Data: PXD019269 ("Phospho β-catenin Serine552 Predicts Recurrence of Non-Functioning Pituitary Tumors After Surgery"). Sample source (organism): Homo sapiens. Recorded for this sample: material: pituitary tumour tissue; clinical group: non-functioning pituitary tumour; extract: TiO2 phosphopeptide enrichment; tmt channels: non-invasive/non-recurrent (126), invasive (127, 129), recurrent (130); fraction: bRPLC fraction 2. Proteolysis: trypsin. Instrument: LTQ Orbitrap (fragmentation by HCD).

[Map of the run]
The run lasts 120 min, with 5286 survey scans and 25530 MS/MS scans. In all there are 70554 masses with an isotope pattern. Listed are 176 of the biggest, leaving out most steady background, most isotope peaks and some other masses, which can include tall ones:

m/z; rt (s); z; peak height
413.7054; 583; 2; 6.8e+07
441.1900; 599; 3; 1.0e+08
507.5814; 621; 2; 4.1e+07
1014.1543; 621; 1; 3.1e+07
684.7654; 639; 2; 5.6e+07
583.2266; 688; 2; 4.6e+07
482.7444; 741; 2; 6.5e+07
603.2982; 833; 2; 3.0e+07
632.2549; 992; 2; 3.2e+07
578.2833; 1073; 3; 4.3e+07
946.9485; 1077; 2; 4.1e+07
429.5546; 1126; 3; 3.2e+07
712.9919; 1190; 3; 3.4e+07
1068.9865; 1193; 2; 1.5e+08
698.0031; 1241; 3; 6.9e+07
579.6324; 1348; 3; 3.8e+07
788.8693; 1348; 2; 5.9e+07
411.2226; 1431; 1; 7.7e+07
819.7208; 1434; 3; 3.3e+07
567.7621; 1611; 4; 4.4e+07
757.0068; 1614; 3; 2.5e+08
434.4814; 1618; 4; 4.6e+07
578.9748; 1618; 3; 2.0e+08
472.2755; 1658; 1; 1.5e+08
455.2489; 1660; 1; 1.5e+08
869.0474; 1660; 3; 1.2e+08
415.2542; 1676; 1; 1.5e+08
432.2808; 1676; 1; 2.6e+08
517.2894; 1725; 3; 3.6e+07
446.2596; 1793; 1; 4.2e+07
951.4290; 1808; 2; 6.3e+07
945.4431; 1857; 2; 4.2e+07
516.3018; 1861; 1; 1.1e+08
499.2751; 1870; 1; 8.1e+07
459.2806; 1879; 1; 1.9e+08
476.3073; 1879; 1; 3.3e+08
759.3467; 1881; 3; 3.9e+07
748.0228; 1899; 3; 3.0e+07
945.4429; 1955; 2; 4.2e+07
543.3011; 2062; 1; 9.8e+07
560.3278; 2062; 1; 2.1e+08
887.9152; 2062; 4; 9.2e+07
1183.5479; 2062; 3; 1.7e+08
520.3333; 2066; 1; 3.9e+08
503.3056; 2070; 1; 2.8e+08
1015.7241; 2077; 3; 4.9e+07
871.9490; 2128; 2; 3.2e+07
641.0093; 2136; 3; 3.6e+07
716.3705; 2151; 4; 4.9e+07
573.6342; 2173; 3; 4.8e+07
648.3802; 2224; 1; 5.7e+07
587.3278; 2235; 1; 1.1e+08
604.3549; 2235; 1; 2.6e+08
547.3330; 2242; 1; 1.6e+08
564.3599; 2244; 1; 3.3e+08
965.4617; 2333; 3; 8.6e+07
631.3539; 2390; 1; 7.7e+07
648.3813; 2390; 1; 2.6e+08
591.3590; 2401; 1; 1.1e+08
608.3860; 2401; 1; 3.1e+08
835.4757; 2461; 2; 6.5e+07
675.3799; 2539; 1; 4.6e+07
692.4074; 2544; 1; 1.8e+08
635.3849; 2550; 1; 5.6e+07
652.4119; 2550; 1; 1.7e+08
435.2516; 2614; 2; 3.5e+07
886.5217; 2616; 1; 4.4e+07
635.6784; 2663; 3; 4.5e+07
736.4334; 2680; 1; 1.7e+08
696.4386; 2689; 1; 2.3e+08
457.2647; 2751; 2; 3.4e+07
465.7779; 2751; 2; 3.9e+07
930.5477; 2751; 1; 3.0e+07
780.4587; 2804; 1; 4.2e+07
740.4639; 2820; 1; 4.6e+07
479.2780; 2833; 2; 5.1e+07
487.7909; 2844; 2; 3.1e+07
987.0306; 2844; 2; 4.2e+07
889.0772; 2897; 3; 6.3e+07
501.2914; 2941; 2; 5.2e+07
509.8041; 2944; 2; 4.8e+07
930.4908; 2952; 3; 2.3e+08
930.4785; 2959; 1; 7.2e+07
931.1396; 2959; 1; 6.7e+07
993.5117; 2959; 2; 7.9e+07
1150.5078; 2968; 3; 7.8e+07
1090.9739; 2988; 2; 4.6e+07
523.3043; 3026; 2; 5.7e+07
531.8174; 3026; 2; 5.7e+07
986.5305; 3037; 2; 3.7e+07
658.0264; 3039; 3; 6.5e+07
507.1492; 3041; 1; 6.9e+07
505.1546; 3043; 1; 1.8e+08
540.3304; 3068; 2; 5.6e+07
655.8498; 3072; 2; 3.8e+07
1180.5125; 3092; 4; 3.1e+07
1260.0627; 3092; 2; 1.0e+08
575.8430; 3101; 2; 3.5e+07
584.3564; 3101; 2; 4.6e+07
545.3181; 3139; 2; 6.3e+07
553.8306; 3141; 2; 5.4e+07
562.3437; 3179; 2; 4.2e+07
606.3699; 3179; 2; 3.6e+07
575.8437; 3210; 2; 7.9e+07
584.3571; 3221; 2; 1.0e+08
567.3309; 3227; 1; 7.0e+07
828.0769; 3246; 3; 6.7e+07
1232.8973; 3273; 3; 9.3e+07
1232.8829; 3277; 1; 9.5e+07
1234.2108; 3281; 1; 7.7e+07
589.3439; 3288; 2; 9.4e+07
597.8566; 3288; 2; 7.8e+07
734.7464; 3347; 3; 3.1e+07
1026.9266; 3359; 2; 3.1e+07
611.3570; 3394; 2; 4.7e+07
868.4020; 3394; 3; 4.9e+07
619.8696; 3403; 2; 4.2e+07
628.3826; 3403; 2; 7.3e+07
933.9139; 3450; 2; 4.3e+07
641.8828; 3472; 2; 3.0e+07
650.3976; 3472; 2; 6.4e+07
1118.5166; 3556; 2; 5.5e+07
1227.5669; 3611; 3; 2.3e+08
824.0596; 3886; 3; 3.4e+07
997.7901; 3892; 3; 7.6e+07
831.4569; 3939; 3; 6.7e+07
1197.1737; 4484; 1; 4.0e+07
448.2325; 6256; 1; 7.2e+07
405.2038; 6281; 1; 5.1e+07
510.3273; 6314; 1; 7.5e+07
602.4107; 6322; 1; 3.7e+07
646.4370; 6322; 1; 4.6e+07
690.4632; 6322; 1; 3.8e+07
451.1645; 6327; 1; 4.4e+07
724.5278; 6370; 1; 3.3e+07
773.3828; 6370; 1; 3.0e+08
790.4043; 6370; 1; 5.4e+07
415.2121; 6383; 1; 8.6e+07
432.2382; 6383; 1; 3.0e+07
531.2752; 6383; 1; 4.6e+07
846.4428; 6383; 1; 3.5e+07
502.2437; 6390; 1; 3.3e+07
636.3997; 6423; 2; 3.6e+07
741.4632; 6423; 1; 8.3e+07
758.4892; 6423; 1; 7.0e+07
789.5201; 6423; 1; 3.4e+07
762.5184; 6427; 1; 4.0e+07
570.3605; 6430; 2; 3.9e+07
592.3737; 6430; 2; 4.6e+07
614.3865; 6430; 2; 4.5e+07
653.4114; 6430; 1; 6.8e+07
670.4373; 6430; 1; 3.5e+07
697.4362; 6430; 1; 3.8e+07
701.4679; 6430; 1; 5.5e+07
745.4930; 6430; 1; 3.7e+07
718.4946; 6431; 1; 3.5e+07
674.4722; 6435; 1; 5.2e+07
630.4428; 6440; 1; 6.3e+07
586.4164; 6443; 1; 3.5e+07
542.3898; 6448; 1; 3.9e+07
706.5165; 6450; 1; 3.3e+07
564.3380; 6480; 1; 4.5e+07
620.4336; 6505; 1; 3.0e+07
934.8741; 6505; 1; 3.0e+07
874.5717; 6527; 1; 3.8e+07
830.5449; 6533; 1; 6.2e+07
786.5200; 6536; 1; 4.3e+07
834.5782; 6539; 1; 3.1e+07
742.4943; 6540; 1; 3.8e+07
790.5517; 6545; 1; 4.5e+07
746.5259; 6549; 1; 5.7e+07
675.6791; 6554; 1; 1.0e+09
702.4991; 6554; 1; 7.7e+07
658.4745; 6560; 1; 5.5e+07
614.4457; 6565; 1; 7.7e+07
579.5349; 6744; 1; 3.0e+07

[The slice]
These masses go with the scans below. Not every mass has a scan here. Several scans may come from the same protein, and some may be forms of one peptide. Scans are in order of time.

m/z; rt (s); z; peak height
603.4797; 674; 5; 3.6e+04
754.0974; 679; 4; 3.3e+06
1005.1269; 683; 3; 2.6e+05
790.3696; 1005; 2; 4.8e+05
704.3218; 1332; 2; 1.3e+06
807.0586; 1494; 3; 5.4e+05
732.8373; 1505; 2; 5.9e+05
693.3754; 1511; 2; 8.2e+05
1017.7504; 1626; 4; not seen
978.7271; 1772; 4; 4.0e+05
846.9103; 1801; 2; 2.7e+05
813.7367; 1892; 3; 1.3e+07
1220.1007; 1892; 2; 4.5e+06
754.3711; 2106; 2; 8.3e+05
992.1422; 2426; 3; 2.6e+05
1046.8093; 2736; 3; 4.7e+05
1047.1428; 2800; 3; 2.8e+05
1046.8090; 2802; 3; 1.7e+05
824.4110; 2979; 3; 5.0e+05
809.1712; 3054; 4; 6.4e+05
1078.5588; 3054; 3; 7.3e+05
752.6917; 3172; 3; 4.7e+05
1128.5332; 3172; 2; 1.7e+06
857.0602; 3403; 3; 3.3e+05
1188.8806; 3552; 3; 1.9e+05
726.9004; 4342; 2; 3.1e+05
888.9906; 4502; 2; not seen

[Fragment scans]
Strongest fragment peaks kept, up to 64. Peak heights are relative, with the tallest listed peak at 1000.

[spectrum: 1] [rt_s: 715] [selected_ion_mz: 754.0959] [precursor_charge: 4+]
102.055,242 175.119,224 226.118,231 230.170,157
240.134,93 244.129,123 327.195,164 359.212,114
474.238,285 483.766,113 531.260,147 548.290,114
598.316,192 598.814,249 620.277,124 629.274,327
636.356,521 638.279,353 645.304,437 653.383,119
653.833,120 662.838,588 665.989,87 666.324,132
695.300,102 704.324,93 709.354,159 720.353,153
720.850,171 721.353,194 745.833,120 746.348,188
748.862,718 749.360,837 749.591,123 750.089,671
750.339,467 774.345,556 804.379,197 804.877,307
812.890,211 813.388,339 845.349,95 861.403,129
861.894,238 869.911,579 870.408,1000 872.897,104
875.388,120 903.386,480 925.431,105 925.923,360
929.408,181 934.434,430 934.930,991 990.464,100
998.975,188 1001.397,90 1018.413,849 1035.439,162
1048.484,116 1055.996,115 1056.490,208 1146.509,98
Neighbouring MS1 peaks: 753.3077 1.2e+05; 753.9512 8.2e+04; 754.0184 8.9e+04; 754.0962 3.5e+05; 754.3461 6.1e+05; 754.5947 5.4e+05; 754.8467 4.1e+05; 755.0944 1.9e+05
Annotated peaks: [(175.119, "y1"), (653.383, "y5"), (327.195, "y5++"), (483.766, "y8++"), (598.316, "y10++"), (662.838, "y11++"), (720.353, "y12++"), (748.862, "y13++"), (812.890, "y14++"), (869.911, "y15++"), (934.434, "y16++"), (1146.509, "b8"), (638.279, "b9++"), (695.300, "b10++"), (845.349, "b13++"), (636.356, "y5-NH3"), (653.833, "y11-H2O++"), (804.379, "y14-NH3++"), (861.403, "y15-NH3++"), (925.431, "y16-H2O++"), (925.923, "y16-NH3++"), (629.274, "b9-H2O++"), (102.055, "a1"), (749.591, "parent-H2O++++"), (230.170, "cleaved tag"), (598.814, "y10++ iso1"), (720.850, "y12++ iso1"), (721.353, "y12++ iso2"), (749.360, "y13++ iso1"), (804.877, "y14-NH3++ iso1"), (813.388, "y14++ iso1"), (870.408, "y15++ iso1")]
Peptide: EDGNEEDK[TMT6plex]ENQGDETQGQQPPQRR, very likely
Protein: Y-box-binding protein 1 (YBX1, P67809)

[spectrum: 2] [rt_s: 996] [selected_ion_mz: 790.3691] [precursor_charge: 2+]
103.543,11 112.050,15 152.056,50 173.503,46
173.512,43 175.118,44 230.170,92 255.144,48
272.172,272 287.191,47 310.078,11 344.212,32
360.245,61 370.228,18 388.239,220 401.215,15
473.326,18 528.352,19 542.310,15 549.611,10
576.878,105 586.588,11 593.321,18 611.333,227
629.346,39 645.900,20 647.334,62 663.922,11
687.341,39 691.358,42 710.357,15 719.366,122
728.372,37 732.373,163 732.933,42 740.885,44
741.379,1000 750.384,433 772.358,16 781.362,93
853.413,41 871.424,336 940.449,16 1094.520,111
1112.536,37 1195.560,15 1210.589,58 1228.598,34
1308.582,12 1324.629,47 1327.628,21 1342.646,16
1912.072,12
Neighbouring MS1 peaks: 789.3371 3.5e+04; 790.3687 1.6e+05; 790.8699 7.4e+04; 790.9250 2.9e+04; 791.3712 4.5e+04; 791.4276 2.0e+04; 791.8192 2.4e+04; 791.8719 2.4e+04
Annotated peaks: [(175.118, "y1"), (272.172, "y2"), (401.215, "y3"), (687.341, "y6"), (871.424, "y8"), (287.191, "b1"), (388.239, "b2"), (542.310, "b4"), (255.144, "y2-NH3"), (853.413, "y8-H2O"), (940.449, "y9-H3PO4"), (1094.520, "y11-H3PO4"), (1195.560, "y12-H3PO4"), (370.228, "b2-H2O"), (611.333, "b5-H3PO4"), (1210.589, "b11-H3PO4"), (360.245, "a2"), (741.379, "parent-H3PO4++"), (781.362, "parent-H2O++"), (230.170, "cleaved tag")]
Peptide: [TMT6plex]-GTPGS[Phospho]PSGTQEPR, very likely
Protein: snRNA-activating protein complex subunit 4 (SNAPC4, Q5SXM2)

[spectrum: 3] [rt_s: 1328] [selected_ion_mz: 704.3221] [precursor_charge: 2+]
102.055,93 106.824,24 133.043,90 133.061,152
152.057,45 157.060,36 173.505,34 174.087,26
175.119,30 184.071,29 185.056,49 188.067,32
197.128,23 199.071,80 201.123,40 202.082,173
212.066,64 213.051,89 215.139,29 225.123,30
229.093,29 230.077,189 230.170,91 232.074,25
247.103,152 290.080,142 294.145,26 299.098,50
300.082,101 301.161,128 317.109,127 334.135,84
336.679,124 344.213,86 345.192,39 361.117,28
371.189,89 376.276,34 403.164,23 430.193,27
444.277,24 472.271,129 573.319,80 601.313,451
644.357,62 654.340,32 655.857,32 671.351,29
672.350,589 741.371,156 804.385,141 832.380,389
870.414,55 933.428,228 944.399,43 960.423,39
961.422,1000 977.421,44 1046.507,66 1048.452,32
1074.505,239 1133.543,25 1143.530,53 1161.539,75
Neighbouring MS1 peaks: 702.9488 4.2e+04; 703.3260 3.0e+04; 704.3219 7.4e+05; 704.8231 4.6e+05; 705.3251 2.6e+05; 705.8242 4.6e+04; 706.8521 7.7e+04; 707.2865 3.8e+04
Annotated peaks: [(133.061, "y1"), (247.103, "y2"), (334.135, "y3"), (344.213, "b1"), (472.271, "b2"), (601.313, "b3"), (672.350, "b4"), (832.380, "b5"), (961.422, "b6"), (1074.505, "b7"), (1161.539, "b8"), (229.093, "y2-H2O"), (230.077, "y2-NH3"), (317.109, "y3-NH3"), (430.193, "y4-NH3"), (654.340, "b4-H2O"), (944.399, "b6-NH3"), (1143.530, "b8-H2O"), (444.277, "a2"), (573.319, "a3"), (644.357, "a4"), (804.385, "a5"), (933.428, "a6"), (1046.507, "a7"), (1133.543, "a8"), (174.087, "int SN-CO"), (184.071, "int SN-H2O"), (201.123, "int LS"), (202.082, "int SN"), (232.074, "int AC[Carbamidomethyl]"), (290.080, "int C[Carbamidomethyl]E"), (361.117, "int EAC[Carbamidomethyl]"), (403.164, "int C[Carbamidomethyl]EL"), (102.055, "E immonium"), (133.043, "C(cam) immonium"), (230.170, "cleaved tag")]
Peptide: [TMT6plex]-NQEAC[Carbamidomethyl]ELSNN, near certain
Protein: Apolipoprotein M (APOM, O95445)

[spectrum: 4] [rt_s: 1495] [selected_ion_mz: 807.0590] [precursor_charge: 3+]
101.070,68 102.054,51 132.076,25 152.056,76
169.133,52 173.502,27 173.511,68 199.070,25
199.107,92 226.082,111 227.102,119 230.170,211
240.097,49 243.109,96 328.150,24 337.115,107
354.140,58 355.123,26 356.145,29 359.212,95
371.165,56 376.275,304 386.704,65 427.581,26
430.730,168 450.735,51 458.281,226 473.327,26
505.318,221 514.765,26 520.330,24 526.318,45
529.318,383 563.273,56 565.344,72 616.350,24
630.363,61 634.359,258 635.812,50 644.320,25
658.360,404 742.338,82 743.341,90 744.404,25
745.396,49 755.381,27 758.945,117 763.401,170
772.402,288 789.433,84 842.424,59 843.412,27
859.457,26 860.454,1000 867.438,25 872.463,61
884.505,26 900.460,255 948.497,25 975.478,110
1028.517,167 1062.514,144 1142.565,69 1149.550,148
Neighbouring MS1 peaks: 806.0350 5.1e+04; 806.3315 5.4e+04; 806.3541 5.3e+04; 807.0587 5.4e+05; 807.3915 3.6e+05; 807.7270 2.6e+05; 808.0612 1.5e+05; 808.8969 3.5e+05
Annotated peaks: [(376.275, "y1"), (505.318, "y2"), (634.359, "y3"), (763.401, "y4"), (860.454, "y5"), (430.730, "y5++"), (975.478, "y6"), (1062.514, "y7"), (1149.550, "y8"), (359.212, "b1"), (458.281, "b2"), (529.318, "b3"), (658.360, "b4"), (772.402, "b5"), (900.460, "b6"), (1028.517, "b7"), (1142.565, "b8"), (616.350, "y3-H2O"), (745.396, "y4-H2O"), (755.381, "b5-NH3"), (630.363, "a4"), (744.404, "a5"), (872.463, "a6"), (199.107, "int PE-CO"), (227.102, "int PE"), (243.109, "int NQ"), (356.145, "int PEE"), (371.165, "int NQQ"), (101.070, "Q immonium"), (102.054, "E immonium"), (230.170, "cleaved tag")]
Peptide: [TMT6plex]-EVAENQQNQSSDPEEEK[TMT6plex], near certain
Protein: Band 4.1-like protein 2 (EPB41L2, O43491)

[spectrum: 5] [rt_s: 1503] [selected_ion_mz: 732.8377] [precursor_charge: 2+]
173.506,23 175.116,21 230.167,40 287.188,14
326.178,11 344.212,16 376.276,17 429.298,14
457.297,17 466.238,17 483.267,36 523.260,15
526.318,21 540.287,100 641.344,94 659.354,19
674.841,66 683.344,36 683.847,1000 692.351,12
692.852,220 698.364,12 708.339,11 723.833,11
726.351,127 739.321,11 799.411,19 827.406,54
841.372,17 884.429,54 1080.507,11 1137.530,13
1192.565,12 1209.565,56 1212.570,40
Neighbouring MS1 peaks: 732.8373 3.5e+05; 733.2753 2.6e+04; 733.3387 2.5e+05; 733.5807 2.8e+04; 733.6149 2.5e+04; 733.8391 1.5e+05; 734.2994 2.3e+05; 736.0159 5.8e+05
Annotated peaks: [(175.116, "y1"), (483.267, "y5"), (540.287, "y6"), (726.351, "y8"), (841.372, "y9"), (287.188, "b1"), (344.212, "b2"), (457.297, "b3"), (739.321, "b5"), (466.238, "y5-NH3"), (523.260, "y6-NH3"), (708.339, "y8-H2O"), (1080.507, "y12-H3PO4"), (526.318, "b4-H3PO4"), (641.344, "b5-H3PO4"), (698.364, "b6-H3PO4"), (827.406, "b7-H3PO4"), (884.429, "b8-H3PO4"), (1192.565, "b12-H3PO4"), (429.298, "a3"), (683.847, "parent-H3PO4++"), (723.833, "parent-H2O++")]
Peptide: [TMT6plex]-GGLS[Phospho]DGEGPPGGR, near certain
Protein: Synaptic vesicle glycoprotein 2A (SV2A, Q7L0J3)

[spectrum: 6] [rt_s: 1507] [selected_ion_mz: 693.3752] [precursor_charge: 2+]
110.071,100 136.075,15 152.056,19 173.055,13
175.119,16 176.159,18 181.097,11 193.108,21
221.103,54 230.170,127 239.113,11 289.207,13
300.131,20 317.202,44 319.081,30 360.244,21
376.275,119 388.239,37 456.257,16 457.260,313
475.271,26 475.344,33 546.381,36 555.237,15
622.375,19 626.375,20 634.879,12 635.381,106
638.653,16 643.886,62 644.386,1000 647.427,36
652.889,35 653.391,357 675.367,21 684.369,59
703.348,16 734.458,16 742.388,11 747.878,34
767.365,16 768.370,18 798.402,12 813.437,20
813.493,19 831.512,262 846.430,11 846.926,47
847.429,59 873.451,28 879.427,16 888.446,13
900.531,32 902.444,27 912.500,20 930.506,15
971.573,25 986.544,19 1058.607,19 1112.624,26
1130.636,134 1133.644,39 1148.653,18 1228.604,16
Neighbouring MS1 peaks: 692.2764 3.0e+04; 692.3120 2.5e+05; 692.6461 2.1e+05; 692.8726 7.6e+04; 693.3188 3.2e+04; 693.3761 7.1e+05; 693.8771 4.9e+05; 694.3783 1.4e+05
Annotated peaks: [(376.275, "y1"), (475.344, "y2"), (546.381, "y3"), (647.427, "y4"), (734.458, "y5"), (831.512, "y6"), (317.202, "b1"), (388.239, "b2"), (555.237, "b3"), (900.531, "y7-H3PO4"), (971.573, "y8-H3PO4"), (457.260, "b3-H3PO4"), (742.388, "b6-H3PO4"), (912.500, "b8-H3PO4"), (289.207, "a1"), (360.244, "a2"), (644.386, "parent-H3PO4++"), (684.369, "parent-H2O++"), (230.170, "cleaved tag")]
Peptide: [TMT6plex]-SAS[Phospho]PSTAVK[TMT6plex], near certain
Protein: Mitochondria-eating protein (SPATA18, Q8TC71)

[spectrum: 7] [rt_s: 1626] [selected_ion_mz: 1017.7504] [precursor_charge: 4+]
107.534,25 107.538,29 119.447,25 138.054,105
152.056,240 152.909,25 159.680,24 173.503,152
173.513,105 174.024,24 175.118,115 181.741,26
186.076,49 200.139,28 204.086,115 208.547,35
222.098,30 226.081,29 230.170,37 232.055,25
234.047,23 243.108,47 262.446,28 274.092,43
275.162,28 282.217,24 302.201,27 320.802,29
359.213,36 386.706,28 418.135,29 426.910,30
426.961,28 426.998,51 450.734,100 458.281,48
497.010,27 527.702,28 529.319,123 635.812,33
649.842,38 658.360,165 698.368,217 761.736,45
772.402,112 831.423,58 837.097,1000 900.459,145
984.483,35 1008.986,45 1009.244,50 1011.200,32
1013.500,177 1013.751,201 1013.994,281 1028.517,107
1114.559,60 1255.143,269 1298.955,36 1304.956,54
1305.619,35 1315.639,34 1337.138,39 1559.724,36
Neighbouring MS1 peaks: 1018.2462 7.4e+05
Relative to scan 4, the neutral mass is about 1648.82 Da heavier. Recurring here: that scan's b1, b2, b3, b4, b5, b6 and b7. Shifted by that mass, divided by the ion's charge: that scan's y5++ to 1255.143 (y21++ here).
Annotated peaks: [(175.118, "y1"), (649.842, "y12++"), (698.368, "y13++"), (761.736, "y19+++"), (1255.143, "y21++"), (837.097, "y21+++"), (359.213, "b1"), (458.281, "b2"), (529.319, "b3"), (658.360, "b4"), (772.402, "b5"), (900.459, "b6"), (1028.517, "b7"), (1559.724, "b12"), (1337.138, "b20++"), (1013.500, "parent-NH3++++"), (243.108, "int NQ"), (230.170, "cleaved tag"), (1013.751, "parent-NH3++++ iso1"), (1013.994, "parent-NH3++++ iso2")]
Peptide: [TMT6plex]-EVAENQQNQSSDPEEEK[TMT6plex]GSQPPPAAESQSSLRR, very likely
Protein: Band 4.1-like protein 2 (EPB41L2, O43491)

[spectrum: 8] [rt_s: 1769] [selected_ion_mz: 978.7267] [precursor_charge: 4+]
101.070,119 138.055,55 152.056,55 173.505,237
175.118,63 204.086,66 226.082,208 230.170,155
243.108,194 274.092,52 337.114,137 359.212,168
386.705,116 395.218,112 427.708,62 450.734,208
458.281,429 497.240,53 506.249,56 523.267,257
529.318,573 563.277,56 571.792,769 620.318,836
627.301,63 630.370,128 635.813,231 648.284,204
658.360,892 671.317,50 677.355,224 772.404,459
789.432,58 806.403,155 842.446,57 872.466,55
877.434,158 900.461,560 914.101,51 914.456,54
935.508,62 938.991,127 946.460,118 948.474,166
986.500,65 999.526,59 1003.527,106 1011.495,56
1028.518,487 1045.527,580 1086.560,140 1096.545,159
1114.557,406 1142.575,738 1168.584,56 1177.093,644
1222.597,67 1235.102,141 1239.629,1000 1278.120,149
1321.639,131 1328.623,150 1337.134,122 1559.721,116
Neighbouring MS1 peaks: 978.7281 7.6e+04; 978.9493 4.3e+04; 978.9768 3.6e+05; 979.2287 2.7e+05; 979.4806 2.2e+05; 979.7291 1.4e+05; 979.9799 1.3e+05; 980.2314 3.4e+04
Against scan 7, the neutral mass is about 156.09 Da lighter. Shared peaks include that scan's b3, b4, b5, b6, b7, b12, b20++ and y1. Shifted by that mass, divided by the ion's charge: scan 7's y12++ to 571.792 (y11++ here), y13++ to 620.318 (y12++ here), y21++ to 1177.093 (y20++ here).
Annotated peaks: [(175.118, "y1"), (677.355, "y6"), (806.403, "y7"), (877.434, "y8"), (948.474, "y9"), (1045.527, "y10"), (523.267, "y10++"), (571.792, "y11++"), (1239.629, "y12"), (620.318, "y12++"), (999.526, "y17++"), (1177.093, "y20++"), (1278.120, "y22++"), (1321.639, "y23++"), (359.212, "b1"), (458.281, "b2"), (529.318, "b3"), (658.360, "b4"), (772.404, "b5"), (900.461, "b6"), (1028.518, "b7"), (1559.721, "b12"), (1337.134, "b20++"), (563.277, "y11-NH3++"), (1222.597, "y12-NH3"), (1168.584, "y20-NH3++"), (1011.495, "b7-NH3"), (1328.623, "b20-NH3++"), (630.370, "a4"), (872.466, "a6"), (243.108, "int NQ"), (842.446, "int PEEEK[TMT6plex]"), (101.070, "Q immonium"), (230.170, "cleaved tag")]
Peptide: [TMT6plex]-EVAENQQNQSSDPEEEK[TMT6plex]GSQPPPAAESQSSLR, near certain
Protein: Band 4.1-like protein 2 (EPB41L2, O43491)

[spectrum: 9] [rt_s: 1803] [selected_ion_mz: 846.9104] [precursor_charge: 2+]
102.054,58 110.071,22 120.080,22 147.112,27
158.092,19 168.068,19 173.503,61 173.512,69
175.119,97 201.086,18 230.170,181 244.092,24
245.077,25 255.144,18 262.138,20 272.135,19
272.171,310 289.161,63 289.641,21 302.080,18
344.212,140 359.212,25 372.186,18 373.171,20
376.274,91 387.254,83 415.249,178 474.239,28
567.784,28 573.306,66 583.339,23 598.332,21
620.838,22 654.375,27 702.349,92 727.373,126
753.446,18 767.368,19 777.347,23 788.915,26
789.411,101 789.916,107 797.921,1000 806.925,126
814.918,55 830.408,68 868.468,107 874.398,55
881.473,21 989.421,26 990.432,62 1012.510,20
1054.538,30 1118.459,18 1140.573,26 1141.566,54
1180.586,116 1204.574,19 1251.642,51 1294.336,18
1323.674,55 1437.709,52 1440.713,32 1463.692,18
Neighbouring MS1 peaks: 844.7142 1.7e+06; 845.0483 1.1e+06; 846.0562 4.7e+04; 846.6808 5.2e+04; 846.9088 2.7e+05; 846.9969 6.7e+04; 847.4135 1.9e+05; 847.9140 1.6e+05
Annotated peaks: [(175.119, "y1"), (272.171, "y2"), (344.212, "b1"), (415.249, "b2"), (583.339, "b4"), (654.375, "b5"), (753.446, "b6"), (868.468, "b7"), (1054.538, "b9"), (1141.566, "b10"), (158.092, "y1-NH3"), (255.144, "y2-NH3"), (598.332, "y6-H3PO4"), (727.373, "y7-H3PO4"), (1012.510, "y10-H3PO4"), (1180.586, "y12-H3PO4"), (1323.674, "b12-H3PO4"), (387.254, "a2"), (797.921, "parent-H3PO4++"), (245.077, "int DE"), (102.054, "E immonium"), (230.170, "cleaved tag")]
Peptide: [TMT6plex]-NAPAAVDEGSIS[Phospho]PR, near certain
Protein: DNA excision repair protein ERCC-5 (ERCC5, P28715)

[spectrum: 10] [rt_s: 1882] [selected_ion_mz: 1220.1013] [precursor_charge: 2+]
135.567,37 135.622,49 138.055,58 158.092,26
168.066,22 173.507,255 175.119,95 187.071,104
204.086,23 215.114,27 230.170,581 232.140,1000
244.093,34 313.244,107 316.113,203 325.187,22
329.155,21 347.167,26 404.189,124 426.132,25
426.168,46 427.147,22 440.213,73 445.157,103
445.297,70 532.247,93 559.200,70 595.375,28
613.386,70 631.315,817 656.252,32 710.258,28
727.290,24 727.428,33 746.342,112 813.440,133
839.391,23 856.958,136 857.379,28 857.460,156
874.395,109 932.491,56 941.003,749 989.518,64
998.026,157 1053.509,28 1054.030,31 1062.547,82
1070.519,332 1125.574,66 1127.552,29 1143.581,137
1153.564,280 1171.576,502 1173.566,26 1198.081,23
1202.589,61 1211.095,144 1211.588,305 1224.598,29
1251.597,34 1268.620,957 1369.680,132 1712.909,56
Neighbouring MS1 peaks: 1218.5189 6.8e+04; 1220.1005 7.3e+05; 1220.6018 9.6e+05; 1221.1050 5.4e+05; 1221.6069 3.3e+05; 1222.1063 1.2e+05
Annotated peaks: [(175.119, "y1"), (232.140, "y2"), (347.167, "y3"), (404.189, "y4"), (532.247, "y5"), (631.315, "y6"), (746.342, "y7"), (874.395, "y8"), (1070.519, "y10"), (813.440, "y13++"), (1712.909, "y14"), (856.958, "y14++"), (941.003, "y16++"), (998.026, "y17++"), (1062.547, "y18++"), (187.071, "b2"), (316.113, "b3"), (445.157, "b4"), (559.200, "b5"), (656.252, "b6"), (727.290, "b7"), (1171.576, "b9"), (1268.620, "b10"), (1369.680, "b11"), (158.092, "y1-NH3"), (215.114, "y2-NH3"), (329.155, "y3-H2O"), (857.379, "y8-NH3"), (932.491, "y16-NH3++"), (989.518, "y17-NH3++"), (1054.030, "y18-NH3++"), (427.147, "b4-H2O"), (710.258, "b7-NH3"), (1153.564, "b9-H2O"), (1251.597, "b10-NH3"), (1143.581, "a9"), (1211.095, "parent-H2O++"), (1211.588, "parent-NH3++"), (244.093, "int EN"), (325.187, "int PVQ"), (440.213, "int PVQD"), (445.297, "int SK[TMT6plex]"), (613.386, "int PASK[TMT6plex]"), (230.170, "cleaved tag"), (857.460, "y14++ iso1")]
Peptide: [Acetyl]-SGEENPASK[TMT6plex]PTPVQDVQGDGR, near certain
Protein: Platelet-activating factor acetylhydrolase IB subunit alpha1 (PAFAH1B3, Q15102)

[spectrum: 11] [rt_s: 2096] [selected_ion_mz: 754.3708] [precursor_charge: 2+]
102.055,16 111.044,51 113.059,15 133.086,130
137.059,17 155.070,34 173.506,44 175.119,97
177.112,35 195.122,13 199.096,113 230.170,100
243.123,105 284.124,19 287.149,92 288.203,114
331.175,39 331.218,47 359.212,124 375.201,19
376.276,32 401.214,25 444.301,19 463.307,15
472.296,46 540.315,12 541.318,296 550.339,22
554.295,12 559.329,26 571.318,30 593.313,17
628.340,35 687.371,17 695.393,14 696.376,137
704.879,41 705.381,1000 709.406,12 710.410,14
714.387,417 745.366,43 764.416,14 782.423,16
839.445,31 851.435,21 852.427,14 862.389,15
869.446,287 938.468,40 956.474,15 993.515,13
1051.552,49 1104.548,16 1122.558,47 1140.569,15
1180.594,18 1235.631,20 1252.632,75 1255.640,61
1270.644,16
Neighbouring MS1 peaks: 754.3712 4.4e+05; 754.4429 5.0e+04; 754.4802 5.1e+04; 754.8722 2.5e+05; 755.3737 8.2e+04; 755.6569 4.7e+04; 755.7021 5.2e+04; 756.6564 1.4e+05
Annotated peaks: [(175.119, "y1"), (288.203, "y2"), (571.318, "y5"), (628.340, "y6"), (869.446, "y9"), (359.212, "b1"), (472.296, "b2"), (554.295, "y5-NH3"), (851.435, "y9-H2O"), (852.427, "y9-NH3"), (938.468, "y10-H3PO4"), (1051.552, "y11-H3PO4"), (541.318, "b3-H3PO4"), (695.393, "b5-H3PO4"), (782.423, "b6-H3PO4"), (862.389, "b6-H2O"), (839.445, "b7-H3PO4"), (993.515, "b9-H3PO4"), (1122.558, "b10-H3PO4"), (331.218, "a1"), (444.301, "a2"), (705.381, "parent-H3PO4++"), (745.366, "parent-H2O++"), (284.124, "int PGE"), (102.055, "E immonium"), (230.170, "cleaved tag")]
Peptide: [TMT6plex]-EIS[Phospho]PGSGPGEIR, near certain
Protein: Band 4.1-like protein 2 (EPB41L2, O43491)

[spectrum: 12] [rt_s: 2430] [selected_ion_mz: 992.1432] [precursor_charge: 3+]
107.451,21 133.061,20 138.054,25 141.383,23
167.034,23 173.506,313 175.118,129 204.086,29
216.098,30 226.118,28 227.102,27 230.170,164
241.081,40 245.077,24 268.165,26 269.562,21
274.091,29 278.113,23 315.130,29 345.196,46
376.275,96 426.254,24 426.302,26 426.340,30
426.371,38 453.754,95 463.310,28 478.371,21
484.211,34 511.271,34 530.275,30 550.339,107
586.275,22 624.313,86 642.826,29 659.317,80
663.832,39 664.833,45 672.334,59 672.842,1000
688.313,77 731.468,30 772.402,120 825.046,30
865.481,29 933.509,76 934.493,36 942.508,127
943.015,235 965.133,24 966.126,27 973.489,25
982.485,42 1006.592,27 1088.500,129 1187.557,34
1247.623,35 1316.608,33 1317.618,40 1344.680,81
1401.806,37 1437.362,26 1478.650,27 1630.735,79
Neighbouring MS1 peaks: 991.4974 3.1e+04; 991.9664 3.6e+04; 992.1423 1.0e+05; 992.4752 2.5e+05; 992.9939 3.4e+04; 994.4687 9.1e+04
Annotated peaks: [(175.118, "y1"), (453.754, "y5++"), (511.271, "y6++"), (1247.623, "y8"), (624.313, "y8++"), (1344.680, "y9"), (672.842, "y9++"), (345.196, "b1"), (530.275, "b3"), (659.317, "b4"), (772.402, "b5"), (973.489, "b7"), (1088.500, "b8"), (1316.608, "b10"), (1630.735, "b13"), (663.832, "y9-H2O++"), (227.102, "int PE"), (245.077, "int ED"), (315.130, "int GQE"), (230.170, "cleaved tag"), (1317.618, "b10 iso1")]
Peptide: [TMT6plex]-DGQELSNDLDAQDPPEDMK[TMT6plex]QDR, near certain
Protein: Shiftless antiviral inhibitor of ribosomal frameshifting protein (SHFL, Q9NUL5)

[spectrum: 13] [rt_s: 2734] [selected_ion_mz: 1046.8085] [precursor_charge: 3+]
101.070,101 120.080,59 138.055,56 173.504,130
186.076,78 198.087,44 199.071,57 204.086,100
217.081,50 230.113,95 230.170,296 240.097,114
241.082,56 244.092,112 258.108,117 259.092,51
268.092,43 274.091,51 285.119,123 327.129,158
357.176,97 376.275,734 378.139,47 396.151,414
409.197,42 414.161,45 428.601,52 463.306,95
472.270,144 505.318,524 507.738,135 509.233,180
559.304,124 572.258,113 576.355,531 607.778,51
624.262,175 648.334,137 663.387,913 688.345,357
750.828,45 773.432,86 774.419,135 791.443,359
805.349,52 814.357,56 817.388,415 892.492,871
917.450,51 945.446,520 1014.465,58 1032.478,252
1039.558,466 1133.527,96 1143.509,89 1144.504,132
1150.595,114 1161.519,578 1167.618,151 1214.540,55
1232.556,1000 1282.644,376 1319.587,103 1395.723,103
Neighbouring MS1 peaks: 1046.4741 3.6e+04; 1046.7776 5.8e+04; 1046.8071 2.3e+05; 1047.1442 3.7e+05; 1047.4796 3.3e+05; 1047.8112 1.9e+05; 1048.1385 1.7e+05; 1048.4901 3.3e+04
Annotated peaks: [(376.275, "y1"), (505.318, "y2"), (576.355, "y3"), (663.387, "y4"), (791.443, "y5"), (892.492, "y6"), (1039.558, "y7"), (1167.618, "y8"), (1282.644, "y9"), (1395.723, "y10"), (472.270, "b2"), (559.304, "b3"), (688.345, "b4"), (817.388, "b5"), (945.446, "b6"), (1032.478, "b7"), (1161.519, "b8"), (1232.556, "b9"), (1319.587, "b10"), (773.432, "y5-H2O"), (774.419, "y5-NH3"), (1150.595, "y8-NH3"), (1014.465, "b7-H2O"), (1143.509, "b8-H2O"), (1214.540, "b9-H2O"), (917.450, "a6"), (1133.527, "a8"), (199.071, "int SE-H2O"), (217.081, "int SE"), (230.113, "int TQ"), (240.097, "int EQ-H2O"), (241.082, "int EE-H2O"), (244.092, "int DQ"), (258.108, "int EQ"), (259.092, "int EE"), (357.176, "int QLD"), (101.070, "Q immonium"), (120.080, "F immonium"), (230.170, "cleaved tag")]
Peptide: [TMT6plex]-NQSEEQSEASS[Phospho]EQLDQFTQSAEK[TMT6plex], very likely; alternatively [TMT6plex]-NQSEEQSEAS[Phospho]SEQLDQFTQSAEK[TMT6plex], long shot
Protein: Soluble lamin-associated protein of 75 kDa (FAM169A, Q9Y6X4)

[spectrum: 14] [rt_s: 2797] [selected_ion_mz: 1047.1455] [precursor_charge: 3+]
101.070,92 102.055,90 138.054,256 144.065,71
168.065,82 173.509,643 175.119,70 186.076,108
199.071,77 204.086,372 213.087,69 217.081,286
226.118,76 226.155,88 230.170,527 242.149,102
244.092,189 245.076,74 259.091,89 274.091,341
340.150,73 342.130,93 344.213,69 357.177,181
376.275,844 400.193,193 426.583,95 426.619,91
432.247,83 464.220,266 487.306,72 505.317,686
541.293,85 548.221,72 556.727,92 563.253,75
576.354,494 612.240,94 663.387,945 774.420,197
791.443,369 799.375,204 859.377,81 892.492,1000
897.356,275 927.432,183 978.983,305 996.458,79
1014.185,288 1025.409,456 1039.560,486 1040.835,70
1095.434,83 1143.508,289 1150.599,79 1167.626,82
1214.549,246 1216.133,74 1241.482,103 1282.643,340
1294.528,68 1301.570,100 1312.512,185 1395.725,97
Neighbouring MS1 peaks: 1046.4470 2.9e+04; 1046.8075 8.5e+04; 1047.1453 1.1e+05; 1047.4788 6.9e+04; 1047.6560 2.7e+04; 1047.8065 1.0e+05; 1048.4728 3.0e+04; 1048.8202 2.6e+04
Annotated peaks: [(376.275, "y1"), (505.317, "y2"), (576.354, "y3"), (663.387, "y4"), (791.443, "y5"), (892.492, "y6"), (1039.560, "y7"), (1167.626, "y8"), (1282.643, "y9"), (1395.725, "y10"), (344.213, "b1"), (897.356, "b5"), (1025.409, "b6"), (1241.482, "b8"), (1312.512, "b9"), (487.306, "y2-H2O"), (774.420, "y5-NH3"), (1150.599, "y8-NH3"), (541.293, "b3-H3PO4"), (799.375, "b5-H3PO4"), (927.432, "b6-H3PO4"), (1143.508, "b8-H3PO4"), (1214.549, "b9-H3PO4"), (1301.570, "b10-H3PO4"), (199.071, "int SE-H2O"), (217.081, "int SE"), (242.149, "int QL"), (244.092, "int DQ"), (259.091, "int EE"), (357.177, "int QLD"), (101.070, "Q immonium"), (102.055, "E immonium"), (230.170, "cleaved tag")]
Peptide: [TMT6plex]-NQS[Phospho]EEQSEASSEQLDQFTQSAEK[TMT6plex] selected as M+1, near certain
Protein: Soluble lamin-associated protein of 75 kDa (FAM169A, Q9Y6X4)

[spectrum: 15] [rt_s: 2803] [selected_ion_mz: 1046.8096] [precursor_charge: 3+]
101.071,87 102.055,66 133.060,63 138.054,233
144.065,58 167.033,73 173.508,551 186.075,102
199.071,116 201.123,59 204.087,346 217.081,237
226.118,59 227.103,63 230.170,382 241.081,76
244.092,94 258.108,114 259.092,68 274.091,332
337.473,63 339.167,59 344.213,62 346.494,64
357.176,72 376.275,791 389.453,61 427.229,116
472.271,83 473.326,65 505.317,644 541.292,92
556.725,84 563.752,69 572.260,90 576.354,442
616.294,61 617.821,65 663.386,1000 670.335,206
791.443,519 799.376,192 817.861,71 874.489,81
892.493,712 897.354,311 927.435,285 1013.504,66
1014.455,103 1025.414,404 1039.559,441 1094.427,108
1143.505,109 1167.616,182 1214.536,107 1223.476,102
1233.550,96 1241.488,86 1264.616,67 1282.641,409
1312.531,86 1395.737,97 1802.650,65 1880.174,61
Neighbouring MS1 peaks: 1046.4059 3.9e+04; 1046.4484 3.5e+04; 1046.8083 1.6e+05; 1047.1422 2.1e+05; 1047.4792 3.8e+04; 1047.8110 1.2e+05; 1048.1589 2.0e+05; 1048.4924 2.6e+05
Same precursor as scan 13. A modification may sit on another residue here, which would move the fragments between the two sites. Shared peaks include scan 13's y3, y4, y5, y6, y7, y8, y9 and y10.
Annotated peaks: [(376.275, "y1"), (505.317, "y2"), (576.354, "y3"), (663.386, "y4"), (791.443, "y5"), (892.493, "y6"), (1039.559, "y7"), (1167.616, "y8"), (1282.641, "y9"), (1395.737, "y10"), (344.213, "b1"), (472.271, "b2"), (897.354, "b5"), (1025.414, "b6"), (1241.488, "b8"), (1312.531, "b9"), (874.489, "y6-H2O"), (541.292, "b3-H3PO4"), (670.335, "b4-H3PO4"), (799.376, "b5-H3PO4"), (927.435, "b6-H3PO4"), (1094.427, "b7-H2O"), (1143.505, "b8-H3PO4"), (1223.476, "b8-H2O"), (1214.536, "b9-H3PO4"), (199.071, "int SE-H2O"), (217.081, "int SE"), (241.081, "int EE-H2O"), (244.092, "int DQ"), (258.108, "int EQ"), (259.092, "int EE"), (357.176, "int QLD"), (101.071, "Q immonium"), (102.055, "E immonium"), (230.170, "cleaved tag")]
Peptide: [TMT6plex]-NQS[Phospho]EEQSEASSEQLDQFTQSAEK[TMT6plex], near certain
Protein: Soluble lamin-associated protein of 75 kDa (FAM169A, Q9Y6X4)

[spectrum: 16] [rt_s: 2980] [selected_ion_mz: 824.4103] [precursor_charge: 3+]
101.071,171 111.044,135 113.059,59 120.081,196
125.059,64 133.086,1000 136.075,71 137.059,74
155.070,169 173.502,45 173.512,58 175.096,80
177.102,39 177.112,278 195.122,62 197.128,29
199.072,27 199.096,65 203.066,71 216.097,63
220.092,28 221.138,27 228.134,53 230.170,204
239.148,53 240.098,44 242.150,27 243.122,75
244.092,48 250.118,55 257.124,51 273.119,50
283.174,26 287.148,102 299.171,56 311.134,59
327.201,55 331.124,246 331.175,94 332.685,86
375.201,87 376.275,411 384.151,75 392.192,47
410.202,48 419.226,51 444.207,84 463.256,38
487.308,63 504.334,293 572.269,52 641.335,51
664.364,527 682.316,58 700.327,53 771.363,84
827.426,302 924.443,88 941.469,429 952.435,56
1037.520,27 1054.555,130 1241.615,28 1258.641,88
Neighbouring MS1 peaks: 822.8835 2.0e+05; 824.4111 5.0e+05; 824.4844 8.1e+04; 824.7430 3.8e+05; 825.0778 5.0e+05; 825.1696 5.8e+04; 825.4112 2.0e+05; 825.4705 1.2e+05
Annotated peaks: [(376.275, "y1"), (504.334, "y2"), (664.364, "y3"), (332.685, "y3++"), (827.426, "y4"), (941.469, "y5"), (1054.555, "y6"), (1258.641, "y8"), (203.066, "b2"), (331.124, "b3"), (444.207, "b4"), (572.269, "b5"), (700.327, "b6"), (771.363, "b7"), (487.308, "y2-NH3"), (924.443, "y5-NH3"), (1037.520, "y6-NH3"), (1241.615, "y8-NH3"), (682.316, "b6-H2O"), (216.097, "int QS"), (228.134, "int VQ"), (242.150, "int QL"), (244.092, "int DQ"), (257.124, "int QQ"), (273.119, "int SQG"), (299.171, "int QAV"), (375.201, "int FIN"), (101.071, "Q immonium"), (120.081, "F immonium"), (136.075, "Y immonium"), (230.170, "cleaved tag")]
Peptide: SDQLQQAVQSQGFINYC[Carbamidomethyl]QK[TMT6plex], near certain
Protein: Protein transport protein Sec31A (SEC31A, O94979)

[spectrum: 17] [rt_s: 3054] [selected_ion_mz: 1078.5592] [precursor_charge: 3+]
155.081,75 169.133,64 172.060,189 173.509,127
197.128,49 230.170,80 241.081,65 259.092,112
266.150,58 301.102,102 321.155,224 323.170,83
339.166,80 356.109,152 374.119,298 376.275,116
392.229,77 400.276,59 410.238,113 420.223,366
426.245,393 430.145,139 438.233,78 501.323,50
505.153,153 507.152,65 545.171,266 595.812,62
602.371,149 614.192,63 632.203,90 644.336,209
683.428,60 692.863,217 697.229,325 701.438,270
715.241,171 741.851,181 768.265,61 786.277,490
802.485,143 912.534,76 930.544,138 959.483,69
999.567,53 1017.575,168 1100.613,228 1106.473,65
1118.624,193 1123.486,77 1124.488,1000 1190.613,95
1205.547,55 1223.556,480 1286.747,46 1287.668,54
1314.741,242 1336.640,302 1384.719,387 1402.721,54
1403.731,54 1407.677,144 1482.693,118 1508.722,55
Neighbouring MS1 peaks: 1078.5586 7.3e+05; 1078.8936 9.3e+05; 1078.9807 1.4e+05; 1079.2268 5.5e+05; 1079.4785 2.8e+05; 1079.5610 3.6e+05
Annotated peaks: [(426.245, "y4"), (1482.693, "y13"), (741.851, "y13++"), (400.276, "b2"), (501.323, "b3"), (602.371, "b4"), (701.438, "b5"), (802.485, "b6"), (930.544, "b7"), (1017.575, "b8"), (1118.624, "b9"), (1314.741, "b11"), (1190.613, "y11-H3PO4"), (595.812, "y11-H3PO4++"), (1287.668, "y12-H3PO4"), (644.336, "y12-H3PO4++"), (1384.719, "y13-H3PO4"), (692.863, "y13-H3PO4++"), (683.428, "b5-H2O"), (912.534, "b7-H2O"), (999.567, "b8-H2O"), (1100.613, "b9-H2O"), (1286.747, "a11"), (339.166, "int PGPS"), (438.233, "int PGPSV"), (230.170, "cleaved tag")]
Peptide: [TMT6plex]-AVTTVTQSTPVPGPSVPPPEELQVS[Phospho]PGPR, very likely
Protein: Host cell factor 1 (HCFC1, P51610)

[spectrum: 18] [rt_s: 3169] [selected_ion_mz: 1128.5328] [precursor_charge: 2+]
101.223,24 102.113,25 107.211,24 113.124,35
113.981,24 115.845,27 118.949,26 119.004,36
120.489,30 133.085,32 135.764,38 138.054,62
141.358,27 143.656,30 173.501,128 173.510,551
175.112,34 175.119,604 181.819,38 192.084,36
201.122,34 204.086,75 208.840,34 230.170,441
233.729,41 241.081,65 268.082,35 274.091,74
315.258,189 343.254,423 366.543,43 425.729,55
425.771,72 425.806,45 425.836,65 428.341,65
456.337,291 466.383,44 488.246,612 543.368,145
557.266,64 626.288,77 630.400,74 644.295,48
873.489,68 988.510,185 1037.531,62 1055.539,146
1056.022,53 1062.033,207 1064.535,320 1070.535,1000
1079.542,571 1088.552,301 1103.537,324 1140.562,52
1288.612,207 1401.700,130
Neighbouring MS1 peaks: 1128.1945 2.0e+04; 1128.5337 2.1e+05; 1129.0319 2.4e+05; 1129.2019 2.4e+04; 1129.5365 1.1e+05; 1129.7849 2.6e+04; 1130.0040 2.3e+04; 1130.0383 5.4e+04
Annotated peaks: [(175.119, "y1"), (488.246, "y4"), (343.254, "b1"), (456.337, "b2"), (543.368, "b3"), (630.400, "b4"), (873.489, "b6"), (988.510, "b7"), (1103.537, "b8"), (1288.612, "b10"), (1401.700, "b11"), (557.266, "y5-H3PO4"), (644.295, "y6-H3PO4"), (1055.539, "y10-H3PO4"), (315.258, "a1"), (428.341, "a2"), (1079.542, "parent-H3PO4++"), (201.122, "int LS"), (230.170, "cleaved tag")]
Peptide: [TMT6plex]-LLSSNEDDANILSS[Phospho]PTDR, near certain
Protein: Mediator of RNA polymerase II transcription subunit 24 (MED24, O75448)

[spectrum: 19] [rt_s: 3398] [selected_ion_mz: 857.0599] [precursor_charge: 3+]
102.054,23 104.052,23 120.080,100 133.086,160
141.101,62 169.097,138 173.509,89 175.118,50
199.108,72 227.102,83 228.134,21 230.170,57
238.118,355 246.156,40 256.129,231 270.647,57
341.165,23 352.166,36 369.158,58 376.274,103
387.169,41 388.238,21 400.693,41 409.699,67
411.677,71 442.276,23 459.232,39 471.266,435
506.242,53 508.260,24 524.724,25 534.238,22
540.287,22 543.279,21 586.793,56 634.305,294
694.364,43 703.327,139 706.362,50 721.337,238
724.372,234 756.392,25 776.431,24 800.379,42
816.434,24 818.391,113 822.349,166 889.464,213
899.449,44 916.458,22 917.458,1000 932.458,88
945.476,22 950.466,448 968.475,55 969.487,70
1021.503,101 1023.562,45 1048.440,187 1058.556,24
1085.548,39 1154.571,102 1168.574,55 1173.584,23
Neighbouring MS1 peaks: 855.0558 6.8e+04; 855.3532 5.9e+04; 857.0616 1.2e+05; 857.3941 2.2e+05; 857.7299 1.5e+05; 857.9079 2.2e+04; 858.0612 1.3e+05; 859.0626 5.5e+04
Annotated peaks: [(175.118, "y1"), (246.156, "y2"), (471.266, "y5"), (822.349, "y8"), (411.677, "y8++"), (1048.440, "y10"), (524.724, "y10++"), (388.238, "b2"), (634.305, "b4"), (721.337, "b5"), (818.391, "b6"), (917.458, "b7"), (1085.548, "b9"), (540.287, "y6-H3PO4"), (270.647, "y6-H3PO4++"), (724.372, "y8-H3PO4"), (950.466, "y10-H3PO4"), (1021.503, "y11-H3PO4"), (1168.574, "y12-H3PO4"), (703.327, "b5-H2O"), (800.379, "b6-H2O"), (899.449, "b7-H2O"), (1154.571, "b10-H2O"), (889.464, "a7"), (141.101, "int PA-CO"), (169.097, "int PA"), (199.108, "int PE-CO"), (227.102, "int PE"), (238.118, "int PAS-H2O"), (256.129, "int PAS"), (387.169, "int PASM"), (534.238, "int PASMF"), (102.054, "E immonium"), (104.052, "M immonium"), (120.080, "F immonium"), (230.170, "cleaved tag")]
Peptide: [TMT6plex]-SAMDSPVPASMFAPEPSS[Phospho]PGAAR, very likely
Protein: GTP-binding protein 1 (GTPBP1, O00178)

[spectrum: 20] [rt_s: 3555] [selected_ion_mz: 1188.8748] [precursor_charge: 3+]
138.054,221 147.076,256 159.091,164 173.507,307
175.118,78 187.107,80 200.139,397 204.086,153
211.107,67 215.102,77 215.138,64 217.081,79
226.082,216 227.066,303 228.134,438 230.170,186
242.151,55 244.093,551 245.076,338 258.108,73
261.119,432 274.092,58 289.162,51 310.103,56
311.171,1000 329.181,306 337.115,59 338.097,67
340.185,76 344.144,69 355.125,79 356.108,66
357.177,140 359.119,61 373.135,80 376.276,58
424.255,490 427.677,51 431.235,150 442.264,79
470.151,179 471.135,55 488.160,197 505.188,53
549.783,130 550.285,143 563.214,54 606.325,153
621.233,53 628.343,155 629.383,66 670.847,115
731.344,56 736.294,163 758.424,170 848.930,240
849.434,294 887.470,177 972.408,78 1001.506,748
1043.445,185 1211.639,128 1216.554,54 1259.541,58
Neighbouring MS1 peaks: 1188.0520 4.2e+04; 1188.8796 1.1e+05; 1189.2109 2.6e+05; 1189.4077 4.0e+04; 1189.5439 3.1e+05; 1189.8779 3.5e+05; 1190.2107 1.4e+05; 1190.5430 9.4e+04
Annotated peaks: [(175.118, "y1"), (289.162, "y2"), (431.235, "y4"), (731.344, "y7"), (629.383, "b4"), (758.424, "b5"), (887.470, "b6"), (1001.506, "b7"), (1211.639, "b9"), (972.408, "y10-H3PO4"), (1043.445, "y11-H3PO4"), (230.170, "cleaved tag")]
Peptide: [TMT6plex]-GTQIEENPLEENILAGEAASQAGDS[Phospho]GNEAANR, very likely
Protein: Ankyrin repeat and IBR domain-containing protein 1 (ANKIB1, Q9P2G1)

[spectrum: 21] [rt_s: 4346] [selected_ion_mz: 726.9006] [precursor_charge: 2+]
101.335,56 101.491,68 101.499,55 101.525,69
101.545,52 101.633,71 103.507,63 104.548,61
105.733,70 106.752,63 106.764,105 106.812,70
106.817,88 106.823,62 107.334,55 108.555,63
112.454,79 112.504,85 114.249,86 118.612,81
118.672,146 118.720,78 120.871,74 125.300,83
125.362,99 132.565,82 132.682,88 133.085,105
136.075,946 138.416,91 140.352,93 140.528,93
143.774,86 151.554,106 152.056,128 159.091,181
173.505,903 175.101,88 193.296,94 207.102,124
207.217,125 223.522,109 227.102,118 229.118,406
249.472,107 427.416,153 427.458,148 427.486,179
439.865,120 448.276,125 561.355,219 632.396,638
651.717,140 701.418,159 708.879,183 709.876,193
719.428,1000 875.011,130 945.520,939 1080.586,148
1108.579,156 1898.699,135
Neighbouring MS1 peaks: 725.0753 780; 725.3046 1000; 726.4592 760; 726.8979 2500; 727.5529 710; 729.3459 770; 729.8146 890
Annotated peaks: [(448.276, "b2"), (561.355, "b3"), (632.396, "b4"), (719.428, "b5"), (945.520, "b7"), (1108.579, "b8"), (229.118, "y2-NH3"), (701.418, "b5-H2O"), (1080.586, "a8"), (227.102, "int PE"), (136.075, "Y immonium")]
Peptide: [TMT6plex]-AFLASPEYVNL, near certain
Protein: Glutathione S-transferase P (GSTP1, P09211)

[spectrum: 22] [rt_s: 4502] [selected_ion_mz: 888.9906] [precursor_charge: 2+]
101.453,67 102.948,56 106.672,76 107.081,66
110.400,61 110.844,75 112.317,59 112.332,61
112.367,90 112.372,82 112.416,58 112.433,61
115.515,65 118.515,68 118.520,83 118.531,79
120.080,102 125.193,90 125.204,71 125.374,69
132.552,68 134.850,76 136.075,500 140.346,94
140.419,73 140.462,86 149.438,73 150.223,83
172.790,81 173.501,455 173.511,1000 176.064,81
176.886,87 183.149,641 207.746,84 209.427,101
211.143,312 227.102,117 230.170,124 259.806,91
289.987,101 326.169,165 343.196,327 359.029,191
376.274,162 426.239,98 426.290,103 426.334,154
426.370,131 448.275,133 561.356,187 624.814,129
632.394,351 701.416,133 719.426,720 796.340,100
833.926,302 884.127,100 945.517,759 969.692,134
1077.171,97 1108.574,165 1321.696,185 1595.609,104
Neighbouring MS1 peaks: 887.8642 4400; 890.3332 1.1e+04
Relative to scan 21, the neutral mass is about 324.18 Da heavier. The peaks in common include scan 21's b2, b3, b4, b5, b7 and b8.
Annotated peaks: [(343.196, "y3"), (448.275, "b2"), (561.356, "b3"), (632.394, "b4"), (719.426, "b5"), (945.517, "b7"), (1108.574, "b8"), (1321.696, "b10"), (326.169, "y3-NH3"), (701.416, "b5-H2O"), (120.080, "F immonium"), (136.075, "Y immonium"), (230.170, "cleaved tag")]
Peptide: [TMT6plex]-AFLASPEYVNLPIN, near certain
Protein: Glutathione S-transferase P (GSTP1, P09211)

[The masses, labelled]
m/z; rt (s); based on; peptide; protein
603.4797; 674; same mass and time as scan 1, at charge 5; EDGNEEDK[TMT6plex]ENQGDETQGQQPPQRR; YBX1
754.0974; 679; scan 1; EDGNEEDK[TMT6plex]ENQGDETQGQQPPQRR; YBX1
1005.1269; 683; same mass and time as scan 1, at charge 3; EDGNEEDK[TMT6plex]ENQGDETQGQQPPQRR; YBX1
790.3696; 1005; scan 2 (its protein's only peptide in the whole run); [TMT6plex]-GTPGS[Phospho]PSGTQEPR; SNAPC4 (rests on one peptide)
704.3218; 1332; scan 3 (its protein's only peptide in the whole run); [TMT6plex]-NQEAC[Carbamidomethyl]ELSNN; APOM (rests on one peptide)
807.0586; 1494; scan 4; [TMT6plex]-EVAENQQNQSSDPEEEK[TMT6plex]; EPB41L2
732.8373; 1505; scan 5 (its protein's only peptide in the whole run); [TMT6plex]-GGLS[Phospho]DGEGPPGGR; SV2A (rests on one peptide)
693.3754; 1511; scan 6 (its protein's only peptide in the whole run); [TMT6plex]-SAS[Phospho]PSTAVK[TMT6plex]; SPATA18 (rests on one peptide)
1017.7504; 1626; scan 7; [TMT6plex]-EVAENQQNQSSDPEEEK[TMT6plex]GSQPPPAAESQSSLRR; EPB41L2
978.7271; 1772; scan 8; [TMT6plex]-EVAENQQNQSSDPEEEK[TMT6plex]GSQPPPAAESQSSLR; EPB41L2
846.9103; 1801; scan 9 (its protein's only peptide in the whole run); [TMT6plex]-NAPAAVDEGSIS[Phospho]PR; ERCC5 (rests on one peptide)
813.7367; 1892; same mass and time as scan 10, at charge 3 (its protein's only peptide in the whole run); [Acetyl]-SGEENPASK[TMT6plex]PTPVQDVQGDGR; PAFAH1B3 (rests on one peptide)
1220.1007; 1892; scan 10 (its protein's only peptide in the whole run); [Acetyl]-SGEENPASK[TMT6plex]PTPVQDVQGDGR; PAFAH1B3 (rests on one peptide)
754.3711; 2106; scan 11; [TMT6plex]-EIS[Phospho]PGSGPGEIR; EPB41L2
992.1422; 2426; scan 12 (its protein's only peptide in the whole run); [TMT6plex]-DGQELSNDLDAQDPPEDMK[TMT6plex]QDR; SHFL (rests on one peptide)
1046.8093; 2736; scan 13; [TMT6plex]-NQSEEQSEASS[Phospho]EQLDQFTQSAEK[TMT6plex] (site uncertain); FAM169A
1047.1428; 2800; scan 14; [TMT6plex]-NQS[Phospho]EEQSEASSEQLDQFTQSAEK[TMT6plex] selected as M+1; FAM169A
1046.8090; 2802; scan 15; [TMT6plex]-NQS[Phospho]EEQSEASSEQLDQFTQSAEK[TMT6plex]; FAM169A
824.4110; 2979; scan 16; SDQLQQAVQSQGFINYC[Carbamidomethyl]QK[TMT6plex]; SEC31A
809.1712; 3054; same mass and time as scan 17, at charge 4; [TMT6plex]-AVTTVTQSTPVPGPSVPPPEELQVS[Phospho]PGPR; HCFC1
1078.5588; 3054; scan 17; [TMT6plex]-AVTTVTQSTPVPGPSVPPPEELQVS[Phospho]PGPR; HCFC1
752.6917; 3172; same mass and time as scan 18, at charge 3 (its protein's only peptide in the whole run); [TMT6plex]-LLSSNEDDANILSS[Phospho]PTDR; MED24 (rests on one peptide)
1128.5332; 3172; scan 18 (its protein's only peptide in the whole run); [TMT6plex]-LLSSNEDDANILSS[Phospho]PTDR; MED24 (rests on one peptide)
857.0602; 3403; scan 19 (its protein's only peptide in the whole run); [TMT6plex]-SAMDSPVPASMFAPEPSS[Phospho]PGAAR; GTPBP1 (rests on one peptide)
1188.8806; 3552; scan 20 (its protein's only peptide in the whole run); [TMT6plex]-GTQIEENPLEENILAGEAASQAGDS[Phospho]GNEAANR; ANKIB1 (rests on one peptide)
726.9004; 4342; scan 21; [TMT6plex]-AFLASPEYVNL; GSTP1
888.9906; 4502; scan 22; [TMT6plex]-AFLASPEYVNLPIN; GSTP1

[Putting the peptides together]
- Scans 4, 7, 8 and 11: 4 peptides of Band 4.1-like protein 2 (EPB41L2, O43491). These scans cover residues 29-61 and 713-724 of its 1005 residues.
- Scans 21 and 22: 2 peptides of Glutathione S-transferase P (GSTP1, P09211). These scans cover residues 192-205 of its 210 residues.